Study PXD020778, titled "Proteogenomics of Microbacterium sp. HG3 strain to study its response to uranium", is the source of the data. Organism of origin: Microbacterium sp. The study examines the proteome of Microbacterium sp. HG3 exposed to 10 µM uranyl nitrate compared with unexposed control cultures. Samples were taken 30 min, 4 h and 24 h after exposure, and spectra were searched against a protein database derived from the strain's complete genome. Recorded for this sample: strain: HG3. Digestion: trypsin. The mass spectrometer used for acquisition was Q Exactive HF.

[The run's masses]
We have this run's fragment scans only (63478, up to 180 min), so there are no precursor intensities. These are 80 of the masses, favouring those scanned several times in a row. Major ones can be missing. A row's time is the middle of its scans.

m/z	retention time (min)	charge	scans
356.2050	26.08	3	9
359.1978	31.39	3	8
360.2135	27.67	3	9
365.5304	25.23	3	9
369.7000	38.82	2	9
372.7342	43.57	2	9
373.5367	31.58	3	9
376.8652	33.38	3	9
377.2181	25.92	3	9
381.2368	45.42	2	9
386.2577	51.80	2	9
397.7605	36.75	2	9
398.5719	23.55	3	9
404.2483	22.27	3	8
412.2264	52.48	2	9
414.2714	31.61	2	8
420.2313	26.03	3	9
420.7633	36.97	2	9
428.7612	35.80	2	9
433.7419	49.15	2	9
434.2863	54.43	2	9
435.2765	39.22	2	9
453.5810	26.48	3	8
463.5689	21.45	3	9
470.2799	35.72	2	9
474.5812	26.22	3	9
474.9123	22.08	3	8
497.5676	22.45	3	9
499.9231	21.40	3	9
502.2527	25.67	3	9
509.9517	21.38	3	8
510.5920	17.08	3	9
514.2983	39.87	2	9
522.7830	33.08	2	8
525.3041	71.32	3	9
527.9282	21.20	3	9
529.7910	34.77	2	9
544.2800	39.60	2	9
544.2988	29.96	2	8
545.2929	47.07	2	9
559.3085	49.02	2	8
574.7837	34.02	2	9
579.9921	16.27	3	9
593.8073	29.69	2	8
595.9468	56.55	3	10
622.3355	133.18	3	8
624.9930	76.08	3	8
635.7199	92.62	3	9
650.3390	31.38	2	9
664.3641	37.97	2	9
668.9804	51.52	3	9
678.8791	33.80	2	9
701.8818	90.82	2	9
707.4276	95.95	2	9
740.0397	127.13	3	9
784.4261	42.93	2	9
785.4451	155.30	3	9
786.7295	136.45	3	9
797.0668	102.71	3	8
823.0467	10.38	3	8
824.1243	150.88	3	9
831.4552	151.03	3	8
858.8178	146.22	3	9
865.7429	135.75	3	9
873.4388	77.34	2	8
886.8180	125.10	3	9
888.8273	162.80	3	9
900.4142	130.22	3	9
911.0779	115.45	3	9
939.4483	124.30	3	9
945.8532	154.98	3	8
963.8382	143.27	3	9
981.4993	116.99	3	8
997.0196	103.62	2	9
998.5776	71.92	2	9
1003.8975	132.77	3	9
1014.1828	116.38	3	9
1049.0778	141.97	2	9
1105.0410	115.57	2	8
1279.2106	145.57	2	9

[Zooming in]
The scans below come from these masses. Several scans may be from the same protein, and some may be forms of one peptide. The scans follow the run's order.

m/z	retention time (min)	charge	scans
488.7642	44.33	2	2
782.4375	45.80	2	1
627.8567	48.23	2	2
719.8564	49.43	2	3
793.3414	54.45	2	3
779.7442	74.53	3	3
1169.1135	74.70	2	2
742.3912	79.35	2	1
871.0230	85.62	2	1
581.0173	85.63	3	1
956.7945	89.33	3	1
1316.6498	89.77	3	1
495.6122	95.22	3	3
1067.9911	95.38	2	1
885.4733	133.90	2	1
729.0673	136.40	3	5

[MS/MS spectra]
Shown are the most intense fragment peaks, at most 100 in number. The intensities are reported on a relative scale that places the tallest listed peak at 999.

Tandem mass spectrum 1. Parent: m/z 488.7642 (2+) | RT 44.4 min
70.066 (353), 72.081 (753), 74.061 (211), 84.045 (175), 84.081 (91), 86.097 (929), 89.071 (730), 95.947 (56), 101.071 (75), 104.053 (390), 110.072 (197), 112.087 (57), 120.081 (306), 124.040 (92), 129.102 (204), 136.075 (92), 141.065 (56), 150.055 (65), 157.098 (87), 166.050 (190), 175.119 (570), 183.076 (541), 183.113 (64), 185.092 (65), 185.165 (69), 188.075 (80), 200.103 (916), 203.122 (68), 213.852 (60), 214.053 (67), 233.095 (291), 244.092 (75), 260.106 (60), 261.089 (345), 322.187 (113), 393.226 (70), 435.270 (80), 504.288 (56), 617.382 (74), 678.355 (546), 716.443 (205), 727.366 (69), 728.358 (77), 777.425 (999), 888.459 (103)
Candidate sequences:
1) AQVNELFR | 99%
Annotation: imm V at 72.081 | imm E-H2O at 84.045 | imm L/I at 86.097 | imm Q at 101.071 | imm R-NH3 at 112.087 | imm F at 120.081 | y1 at 175.119 | b2-NH3 at 183.076 | b2 at 200.103 | int(NE) at 244.092 | y2 at 322.187 | y3 at 435.270 | y5 at 678.355 | y6 at 777.425 | y7-NH3 at 888.459

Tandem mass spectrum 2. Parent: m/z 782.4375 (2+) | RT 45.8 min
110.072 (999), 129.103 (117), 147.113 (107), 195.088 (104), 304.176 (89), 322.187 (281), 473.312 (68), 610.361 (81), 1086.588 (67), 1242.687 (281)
Candidate sequences:
1) ALHGVDYVVHAAALK | 90%
Annotation: imm H at 110.072 | y1-H2O at 129.103 | y1 at 147.113 | int(HG) at 195.088 | b3-H2O at 304.176 | b3 at 322.187 | y5 at 473.312 | y6 at 610.361 | y10 at 1086.588 | y12 at 1242.687

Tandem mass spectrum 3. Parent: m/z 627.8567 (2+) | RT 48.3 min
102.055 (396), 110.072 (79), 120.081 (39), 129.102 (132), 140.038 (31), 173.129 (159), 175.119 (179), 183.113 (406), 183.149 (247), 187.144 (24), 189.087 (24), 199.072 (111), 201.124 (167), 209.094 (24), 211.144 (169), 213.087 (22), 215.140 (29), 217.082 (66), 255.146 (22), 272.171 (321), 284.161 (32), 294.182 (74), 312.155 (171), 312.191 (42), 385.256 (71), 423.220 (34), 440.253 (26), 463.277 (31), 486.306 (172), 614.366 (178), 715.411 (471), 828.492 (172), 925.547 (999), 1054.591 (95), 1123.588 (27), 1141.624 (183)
Candidate sequences:
1) ISEPLTQTLPR | 99%
Annotation: imm E at 102.055 | a2 at 173.129 | y1 at 175.119 | b2-H2O at 183.113 | int(PL-CO) at 183.149 | int(LT-CO) at 187.144 | int(SE-CO) at 189.087 | int(SE-H2O) at 199.072 | b2 at 201.124 | int(PL) at 211.144 | int(LT) at 215.140 | int(SE) at 217.082 | y2-NH3 at 255.146 | y2 at 272.171 | int(PLT-H2O) at 294.182 | b3-H2O at 312.155 | int(PLT) at 312.191 | y3 at 385.256 | int(PLTQ) at 440.253 | y8++ at 463.277 | y4 at 486.306 | y5 at 614.366 | y6 at 715.411 | y7 at 828.492 | y8 at 925.547 | y9 at 1054.591 | y10 at 1141.624

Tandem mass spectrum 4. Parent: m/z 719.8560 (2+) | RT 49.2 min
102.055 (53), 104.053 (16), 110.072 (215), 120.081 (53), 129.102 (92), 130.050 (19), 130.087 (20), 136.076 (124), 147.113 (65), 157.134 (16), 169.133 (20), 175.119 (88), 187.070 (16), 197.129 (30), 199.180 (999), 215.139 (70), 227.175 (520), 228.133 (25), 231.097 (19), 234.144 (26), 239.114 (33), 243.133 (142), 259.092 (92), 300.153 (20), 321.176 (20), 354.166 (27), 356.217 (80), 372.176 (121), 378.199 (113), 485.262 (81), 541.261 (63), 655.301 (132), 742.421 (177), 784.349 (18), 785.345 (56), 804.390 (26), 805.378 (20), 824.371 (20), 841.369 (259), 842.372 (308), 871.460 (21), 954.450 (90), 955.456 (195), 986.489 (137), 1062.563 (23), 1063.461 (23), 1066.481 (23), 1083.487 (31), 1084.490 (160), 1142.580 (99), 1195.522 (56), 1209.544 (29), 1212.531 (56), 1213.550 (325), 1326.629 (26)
Candidate sequences:
1) ILEELGEGGYGSSK | 99%
Annotation: imm E at 102.055 | y1-H2O at 129.102 | y1-NH3 at 130.087 | imm Y at 136.076 | y1 at 147.113 | int(GE) at 187.070 | a2 at 199.180 | int(LE-CO) at 215.139 | b2 at 227.175 | int(EE-CO) at 231.097 | y2 at 234.144 | int(LE) at 243.133 | int(EE) at 259.092 | int(ELG) at 300.153 | y3 at 321.176 | int(LEE-H2O) at 354.166 | b3 at 356.217 | int(LEE) at 372.176 | y4 at 378.199 | b4 at 485.262 | y5 at 541.261 | y7 at 655.301 | y8 at 784.349 | y9 at 841.369 | y10 at 954.450 | y11 at 1083.487 | y12-NH3 at 1195.522 | y12 at 1212.531

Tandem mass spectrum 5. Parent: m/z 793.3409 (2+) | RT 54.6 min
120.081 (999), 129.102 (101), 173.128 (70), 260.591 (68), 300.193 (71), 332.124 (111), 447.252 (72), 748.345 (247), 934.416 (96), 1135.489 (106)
Candidate sequences:
1) DSFTSNWSDDGQVK | 60%
From: NAD(P)/FAD-dependent oxidoreductase (F6W70_16345, A0AAD3ZX27, Microbacterium maritypicum), if the peptide is right
Annotation: imm F at 120.081 | y1-H2O at 129.102 | b3-H2O at 332.124 | y7 at 748.345 | y8 at 934.416 | y10 at 1135.489

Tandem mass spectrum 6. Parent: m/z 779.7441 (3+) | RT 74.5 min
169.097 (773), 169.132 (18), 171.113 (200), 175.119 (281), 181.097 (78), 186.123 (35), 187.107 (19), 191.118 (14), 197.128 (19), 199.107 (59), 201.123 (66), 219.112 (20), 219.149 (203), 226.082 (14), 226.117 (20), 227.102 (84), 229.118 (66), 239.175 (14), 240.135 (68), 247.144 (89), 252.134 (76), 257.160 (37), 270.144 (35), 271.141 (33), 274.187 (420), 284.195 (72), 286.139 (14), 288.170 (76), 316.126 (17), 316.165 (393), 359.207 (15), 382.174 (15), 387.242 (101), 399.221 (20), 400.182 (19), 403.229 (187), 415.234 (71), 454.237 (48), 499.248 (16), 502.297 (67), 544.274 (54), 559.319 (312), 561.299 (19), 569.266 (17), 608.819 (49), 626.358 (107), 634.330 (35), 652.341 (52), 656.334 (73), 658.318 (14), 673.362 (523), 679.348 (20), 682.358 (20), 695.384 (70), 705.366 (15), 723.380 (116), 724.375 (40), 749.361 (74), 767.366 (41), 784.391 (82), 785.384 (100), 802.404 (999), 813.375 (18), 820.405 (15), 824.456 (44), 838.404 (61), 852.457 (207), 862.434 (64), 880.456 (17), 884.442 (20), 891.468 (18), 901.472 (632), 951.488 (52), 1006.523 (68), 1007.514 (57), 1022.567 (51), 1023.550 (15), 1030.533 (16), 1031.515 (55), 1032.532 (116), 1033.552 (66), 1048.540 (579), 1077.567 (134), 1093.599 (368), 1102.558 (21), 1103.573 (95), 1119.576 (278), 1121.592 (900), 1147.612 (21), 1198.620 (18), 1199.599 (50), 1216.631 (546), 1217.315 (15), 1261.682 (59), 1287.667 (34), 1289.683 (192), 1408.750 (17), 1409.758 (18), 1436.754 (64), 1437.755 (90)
Candidate sequences:
1) GLLDARPEPTAPAFVENGVEVR | 99%
From: Glucose-6-phosphate isomerase (PWF71_07310, A0AAJ5VDY1, Microbacterium maritypicum)
Annotation: int(AP) at 169.097 | b2 at 171.113 | y1 at 175.119 | int(PT-H2O) at 181.097 | int(AF-CO) at 191.118 | int(PT) at 199.107 | int(LD-CO) at 201.123 | int(AF) at 219.112 | int(FV-CO) at 219.149 | int(PE) at 227.102 | int(LD) at 229.118 | int(APA) at 240.135 | int(FV) at 247.144 | int(PTA-H2O) at 252.134 | y2-NH3 at 257.160 | int(PTA) at 270.144 | int(NGV) at 271.141 | y2 at 274.187 | b3 at 284.195 | int(GVE) at 286.139 | int(PAF) at 316.165 | b4 at 399.221 | int(VENG) at 400.182 | y3 at 403.229 | int(PAFV) at 415.234 | int(ARPE) at 454.237 | y4 at 502.297 | int(PAFVE) at 544.274 | y5 at 559.319 | b11++ at 561.299 | y11++ at 608.819 | b6 at 626.358 | y6-NH3 at 656.334 | int(PAFVEN) at 658.318 | y6 at 673.362 | y7-H2O at 784.391 | y7-NH3 at 785.384 | y7 at 802.404 | a8 at 824.456 | b8 at 852.457 | y8-NH3 at 884.442 | y8 at 901.472 | y9-H2O at 1030.533 | y9-NH3 at 1031.515 | y9 at 1048.540 | a11 at 1093.599 | y10-NH3 at 1102.558 | b11-H2O at 1103.573 | y10 at 1119.576 | b11 at 1121.592 | y11-H2O at 1198.620 | y11-NH3 at 1199.599 | y11 at 1216.631 | a13 at 1261.682 | y12 at 1287.667 | b13 at 1289.683 | a14 at 1408.750 | a14 13C at 1409.758 | b14 at 1436.754 | b14 13C at 1437.755

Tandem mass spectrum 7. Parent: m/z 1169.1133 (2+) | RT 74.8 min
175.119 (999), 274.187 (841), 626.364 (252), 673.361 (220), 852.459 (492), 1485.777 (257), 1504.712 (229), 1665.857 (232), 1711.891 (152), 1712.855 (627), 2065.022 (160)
Same neutral mass as scan 6, in a different charge state and at about the same time. Recurring here: that scan's b6, b8, y1, y2 and y6.
Candidate sequences:
1) GLLDARPEPTAPAFVENGVEVR | 60%
From: Glucose-6-phosphate isomerase (PWF71_07310, A0AAJ5VDY1, Microbacterium maritypicum), if the peptide is right
Annotation: y1 at 175.119 | y2 at 274.187 | b6 at 626.364 | y6 at 673.361 | b8 at 852.459 | y14 at 1485.777 | y16 at 1711.891

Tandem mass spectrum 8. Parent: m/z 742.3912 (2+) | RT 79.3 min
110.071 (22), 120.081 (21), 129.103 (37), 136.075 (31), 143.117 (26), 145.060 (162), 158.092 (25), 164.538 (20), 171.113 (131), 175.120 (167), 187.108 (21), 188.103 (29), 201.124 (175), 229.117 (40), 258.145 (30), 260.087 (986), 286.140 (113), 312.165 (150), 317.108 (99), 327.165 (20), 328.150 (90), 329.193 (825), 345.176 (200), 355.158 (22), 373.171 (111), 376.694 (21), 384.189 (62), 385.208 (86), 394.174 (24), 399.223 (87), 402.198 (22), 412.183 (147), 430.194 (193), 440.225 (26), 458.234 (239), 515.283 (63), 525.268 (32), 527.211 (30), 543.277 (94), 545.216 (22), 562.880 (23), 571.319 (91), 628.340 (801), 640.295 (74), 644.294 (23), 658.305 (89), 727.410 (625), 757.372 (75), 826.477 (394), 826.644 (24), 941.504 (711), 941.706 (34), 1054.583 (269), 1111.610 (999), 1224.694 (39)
Candidate sequences:
1) SGDIGLDVVGLEPGR | 99%
From: NAD(P)/FAD-dependent oxidoreductase (F6W70_16345, A0AAD3ZX27, Microbacterium maritypicum)
Annotation: int(IG-CO) at 143.117 | b2 at 145.060 | y1-NH3 at 158.092 | int(IG) at 171.113 | y1 at 175.120 | int(DI-CO) at 201.124 | int(DI) at 229.117 | b3 at 260.087 | int(GDI) at 286.140 | y3-NH3 at 312.165 | y3 at 329.193 | a4 at 345.176 | b4-H2O at 355.158 | b4 at 373.171 | int(GLDV) at 385.208 | int(DIGL) at 399.223 | a5 at 402.198 | b5-H2O at 412.183 | b5 at 430.194 | y4-H2O at 440.225 | y4 at 458.234 | a6 at 515.283 | b6-H2O at 525.268 | b6 at 543.277 | y5 at 571.319 | y6 at 628.340 | b7-H2O at 640.295 | b7 at 658.305 | y7 at 727.410 | b8 at 757.372 | y8 at 826.477 | y9 at 941.504 | y10 at 1054.583 | y11 at 1111.610 | y12 at 1224.694

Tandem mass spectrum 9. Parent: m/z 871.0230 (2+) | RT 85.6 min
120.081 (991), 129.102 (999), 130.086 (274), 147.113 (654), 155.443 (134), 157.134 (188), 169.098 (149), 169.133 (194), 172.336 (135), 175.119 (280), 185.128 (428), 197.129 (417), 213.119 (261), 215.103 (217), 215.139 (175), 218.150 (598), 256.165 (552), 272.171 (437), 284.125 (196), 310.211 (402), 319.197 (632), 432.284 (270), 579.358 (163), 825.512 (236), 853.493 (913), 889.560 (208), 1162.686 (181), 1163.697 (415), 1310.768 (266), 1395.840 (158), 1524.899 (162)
Candidate sequences:
1) LREAGNLVPVLFLTAK | 90%
Annotation: imm F at 120.081 | y1-H2O at 129.102 | y1-NH3 at 130.086 | y1 at 147.113 | int(VP-CO) at 169.133 | int(VP) at 197.129 | int(LT) at 215.139 | y2 at 218.150 | int(LVP) at 310.211 | y3 at 319.197 | y4 at 432.284 | y5 at 579.358 | b8 at 853.493 | b11 at 1162.686

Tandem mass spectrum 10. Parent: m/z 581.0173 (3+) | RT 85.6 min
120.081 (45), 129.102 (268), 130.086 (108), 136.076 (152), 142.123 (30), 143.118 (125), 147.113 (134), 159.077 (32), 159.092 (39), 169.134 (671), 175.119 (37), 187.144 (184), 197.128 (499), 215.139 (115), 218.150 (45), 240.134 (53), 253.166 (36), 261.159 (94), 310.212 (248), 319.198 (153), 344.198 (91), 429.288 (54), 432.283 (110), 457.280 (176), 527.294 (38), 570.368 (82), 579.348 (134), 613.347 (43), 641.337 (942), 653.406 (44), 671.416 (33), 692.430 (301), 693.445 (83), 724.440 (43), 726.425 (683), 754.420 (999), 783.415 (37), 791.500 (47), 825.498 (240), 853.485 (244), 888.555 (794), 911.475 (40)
The same neutral mass as scan 9, at another charge and at about the same time. Shared peaks include scan 9's b8, y1, y2, y3, y4 and y5.
Candidate sequences:
1) LREAGNLVPVLFLTAK | 99%
Annotation: imm F at 120.081 | y1-H2O at 129.102 | y1-NH3 at 130.086 | y1 at 147.113 | int(VP-CO) at 169.134 | int(LT-CO) at 187.144 | int(VP) at 197.128 | int(LT) at 215.139 | y2 at 218.150 | b2-NH3 at 253.166 | int(LF) at 261.159 | int(LVP) at 310.212 | y3 at 319.198 | y4 at 432.283 | int(PVLF) at 457.280 | b5 at 527.294 | int(PVLFL) at 570.368 | y5 at 579.348 | b6 at 641.337 | int(PVLFLT) at 671.416 | y6 at 692.430 | a7 at 726.425 | b7 at 754.420 | y7 at 791.500 | a8 at 825.498 | b8 at 853.485 | y8 at 888.555

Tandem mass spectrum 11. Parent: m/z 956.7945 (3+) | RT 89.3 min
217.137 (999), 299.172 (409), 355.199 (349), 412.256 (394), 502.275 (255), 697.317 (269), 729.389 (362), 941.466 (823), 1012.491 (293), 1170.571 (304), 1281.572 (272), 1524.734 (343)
Candidate sequences:
1) LMWGSDWPVSAIGPAESAAPDAPEREK picked at isotope +1 | 60%
Annotation: a2 at 217.137 | int(PVSA) at 355.199 | y6 at 729.389 | y8 at 941.466 | y9 at 1012.491 | y11 at 1170.571 | y15 at 1524.734

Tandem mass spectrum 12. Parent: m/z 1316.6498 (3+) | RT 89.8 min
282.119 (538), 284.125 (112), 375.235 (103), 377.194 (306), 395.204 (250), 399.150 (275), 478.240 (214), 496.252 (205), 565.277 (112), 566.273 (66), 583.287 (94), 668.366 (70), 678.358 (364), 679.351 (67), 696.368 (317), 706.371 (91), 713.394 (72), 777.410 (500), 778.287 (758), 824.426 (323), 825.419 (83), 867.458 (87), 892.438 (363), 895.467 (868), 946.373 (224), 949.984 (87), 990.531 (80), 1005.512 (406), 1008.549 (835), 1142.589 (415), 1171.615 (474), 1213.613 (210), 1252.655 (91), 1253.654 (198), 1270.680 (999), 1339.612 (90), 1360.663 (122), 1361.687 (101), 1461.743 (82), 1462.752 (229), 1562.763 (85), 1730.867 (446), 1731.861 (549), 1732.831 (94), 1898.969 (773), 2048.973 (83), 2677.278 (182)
Candidate sequences: not identified
Some peaks fit a peptide that may have been co-isolated: GHSITSLQAIYVPADDYTDPAPATTFAHLDATTELSR, charge 3, m/z 1315.98; its peaks: b3 at 282.119 | y3 at 375.235 | b4 at 395.204 | b5 at 496.252 | b6 at 583.287 | b7 at 696.368 | y6 at 706.371 | y7 at 777.410 | b8 at 824.426 | y8 at 892.438 | b9 at 895.467 | b10 at 1008.549 | b11 at 1171.615 | y11 at 1213.613 | b12 at 1270.680 | y13 at 1461.743 | y16 at 1730.867 | y18 at 1898.969

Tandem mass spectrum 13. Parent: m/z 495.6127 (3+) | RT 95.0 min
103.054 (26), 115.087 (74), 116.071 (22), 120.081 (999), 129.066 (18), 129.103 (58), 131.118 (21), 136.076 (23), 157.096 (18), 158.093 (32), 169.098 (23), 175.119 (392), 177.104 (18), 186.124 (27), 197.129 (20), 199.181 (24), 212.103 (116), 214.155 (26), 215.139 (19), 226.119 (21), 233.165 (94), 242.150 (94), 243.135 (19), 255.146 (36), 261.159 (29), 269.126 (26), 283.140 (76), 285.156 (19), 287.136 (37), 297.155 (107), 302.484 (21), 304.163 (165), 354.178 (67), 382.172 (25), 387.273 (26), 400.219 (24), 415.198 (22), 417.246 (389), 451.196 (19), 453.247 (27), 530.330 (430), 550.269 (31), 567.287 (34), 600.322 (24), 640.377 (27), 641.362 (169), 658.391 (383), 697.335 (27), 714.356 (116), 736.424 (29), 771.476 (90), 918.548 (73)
Candidate sequences:
1) GGPAQGVFLQILER | 99%
From: Glucose-6-phosphate isomerase (PWF71_07310, A0AAJ5VDY1, Microbacterium maritypicum)
Annotation: imm F at 120.081 | int(GV-CO) at 129.103 | int(GV) at 157.096 | y1-NH3 at 158.093 | int(PA) at 169.098 | y1 at 175.119 | b3 at 212.103 | int(LQ-CO) at 214.155 | int(LE-CO) at 215.139 | int(GPA) at 226.119 | int(FL-CO) at 233.165 | int(LQ) at 242.150 | int(LE) at 243.135 | a4 at 255.146 | int(FL) at 261.159 | b4 at 283.140 | int(QGV) at 285.156 | y2-NH3 at 287.136 | int(PAQ) at 297.155 | y2 at 304.163 | int(GPAQ) at 354.178 | y3-NH3 at 400.219 | y3 at 417.246 | b6-NH3 at 451.196 | int(PAQGV) at 453.247 | y4 at 530.330 | b7-NH3 at 550.269 | b7 at 567.287 | y5-H2O at 640.377 | y5-NH3 at 641.362 | y5 at 658.391 | b8-NH3 at 697.335 | b8 at 714.356 | y6 at 771.476 | y7 at 918.548

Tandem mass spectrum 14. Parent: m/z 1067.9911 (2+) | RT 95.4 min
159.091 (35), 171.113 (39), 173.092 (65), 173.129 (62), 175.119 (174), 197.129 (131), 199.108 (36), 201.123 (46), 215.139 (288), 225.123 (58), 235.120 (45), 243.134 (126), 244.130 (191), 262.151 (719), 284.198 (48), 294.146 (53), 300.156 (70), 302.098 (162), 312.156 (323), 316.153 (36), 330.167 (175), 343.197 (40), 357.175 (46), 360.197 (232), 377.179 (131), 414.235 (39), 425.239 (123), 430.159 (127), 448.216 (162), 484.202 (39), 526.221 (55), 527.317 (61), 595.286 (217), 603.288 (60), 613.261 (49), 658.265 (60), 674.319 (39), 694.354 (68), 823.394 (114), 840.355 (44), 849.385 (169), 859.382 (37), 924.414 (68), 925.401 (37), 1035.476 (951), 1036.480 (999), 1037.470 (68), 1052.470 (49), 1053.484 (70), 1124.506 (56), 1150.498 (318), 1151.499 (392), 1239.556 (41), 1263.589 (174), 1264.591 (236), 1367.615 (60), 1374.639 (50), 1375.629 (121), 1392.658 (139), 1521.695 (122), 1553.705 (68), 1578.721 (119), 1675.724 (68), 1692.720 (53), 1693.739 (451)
Candidate sequences:
1) EISLNGEQ[Deamidated]LDPDEVFADSR | 65%
2) EISLN[Deamidated]GEQLDPDEVFADSR | 30%
Localization is not certain.
Annotation for the first candidate: int(IS-CO) at 173.129 | y1 at 175.119 | int(IS) at 201.123 | a2 at 215.139 | b2-H2O at 225.123 | b2 at 243.134 | y2 at 262.151 | b3-H2O at 312.156 | b3 at 330.167 | y3 at 377.179 | b4-H2O at 425.239 | int(NGEQ[Deamidated]) at 430.159 | y4 at 448.216 | y5 at 595.286 | y6 at 694.354 | y7 at 823.394 | y9 at 1035.476 | y9 13C at 1036.480 | y10 at 1150.498 | y10 13C at 1151.499 | y11 at 1263.589 | y11 13C at 1264.591 | y15-NH3 at 1675.724 | y15 at 1692.720

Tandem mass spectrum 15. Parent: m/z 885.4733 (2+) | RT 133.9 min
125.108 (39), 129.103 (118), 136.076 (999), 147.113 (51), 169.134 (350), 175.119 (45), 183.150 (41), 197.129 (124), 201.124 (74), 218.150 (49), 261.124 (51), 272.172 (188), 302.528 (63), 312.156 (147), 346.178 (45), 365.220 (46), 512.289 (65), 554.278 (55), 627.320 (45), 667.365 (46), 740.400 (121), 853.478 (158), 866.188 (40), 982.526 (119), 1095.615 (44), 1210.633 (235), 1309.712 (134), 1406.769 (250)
Candidate sequences:
1) LSYPVDLEILDFFAK | 99%
Annotation: y1-H2O at 129.103 | imm Y at 136.076 | y1 at 147.113 | int(PV-CO) at 169.134 | int(PV) at 197.129 | b2 at 201.124 | y2 at 218.150 | int(YP) at 261.124 | int(PVD) at 312.156 | b3-H2O at 346.178 | y3 at 365.220 | y4 at 512.289 | y5 at 627.320 | int(PVDLEI) at 667.365 | y6 at 740.400 | y7 at 853.478 | y8 at 982.526 | y9 at 1095.615 | y10 at 1210.633 | y11 at 1309.712 | y12 at 1406.769

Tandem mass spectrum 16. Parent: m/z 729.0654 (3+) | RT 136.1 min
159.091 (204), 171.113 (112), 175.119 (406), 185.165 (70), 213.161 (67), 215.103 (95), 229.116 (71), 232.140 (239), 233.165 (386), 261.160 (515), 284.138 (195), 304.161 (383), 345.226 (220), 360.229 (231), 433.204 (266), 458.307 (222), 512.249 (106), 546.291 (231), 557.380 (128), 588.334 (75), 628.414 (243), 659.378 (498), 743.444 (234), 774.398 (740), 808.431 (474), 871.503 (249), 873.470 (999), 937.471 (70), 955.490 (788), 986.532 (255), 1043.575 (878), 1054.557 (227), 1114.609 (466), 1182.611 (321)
Candidate sequences: no reliable match
Some peaks fit a peptide that may have been co-isolated: LFVLDPWLDVDQDAVLLGR, charge 3, m/z 728.73; its peaks: y1 at 175.119 | y2 at 232.140 | b2 at 261.160 | y3 at 345.226 | b3 at 360.229 | y4 at 458.307 | y5 at 557.380 | y6 at 628.414 | y7 at 743.444 | y8 at 871.503 | y9 at 986.532

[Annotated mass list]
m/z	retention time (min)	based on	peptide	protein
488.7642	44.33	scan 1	AQVNELFR	-
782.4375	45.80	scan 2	ALHGVDYVVHAAALK	-
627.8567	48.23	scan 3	ISEPLTQTLPR	-
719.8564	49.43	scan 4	ILEELGEGGYGSSK	-
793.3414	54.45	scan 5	DSFTSNWSDDGQVK (uncertain)	NAD(P)/FAD-dependent oxidoreductase (A0AAD3ZX27), if the peptide is right
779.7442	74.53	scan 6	GLLDARPEPTAPAFVENGVEVR	Glucose-6-phosphate isomerase (A0AAJ5VDY1)
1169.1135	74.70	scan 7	GLLDARPEPTAPAFVENGVEVR (uncertain)	Glucose-6-phosphate isomerase (A0AAJ5VDY1), if the peptide is right
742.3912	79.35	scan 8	SGDIGLDVVGLEPGR	NAD(P)/FAD-dependent oxidoreductase (A0AAD3ZX27)
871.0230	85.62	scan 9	LREAGNLVPVLFLTAK	-
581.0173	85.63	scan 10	LREAGNLVPVLFLTAK	-
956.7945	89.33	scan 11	LMWGSDWPVSAIGPAESAAPDAPEREK picked at isotope +1 (uncertain)	-
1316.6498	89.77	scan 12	no label	-
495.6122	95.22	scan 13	GGPAQGVFLQILER	Glucose-6-phosphate isomerase (A0AAJ5VDY1)
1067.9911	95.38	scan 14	EISLNGEQ[Deamidated]LDPDEVFADSR (site uncertain)	-
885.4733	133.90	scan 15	LSYPVDLEILDFFAK	-
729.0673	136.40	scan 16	no label	-

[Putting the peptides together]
- Scans 6 and 13: 2 peptides of Glucose-6-phosphate isomerase (PWF71_07310, A0AAJ5VDY1, Microbacterium maritypicum). These scans cover residues 368-389 and 465-478 of its 535 residues. Scan 7 may belong here too.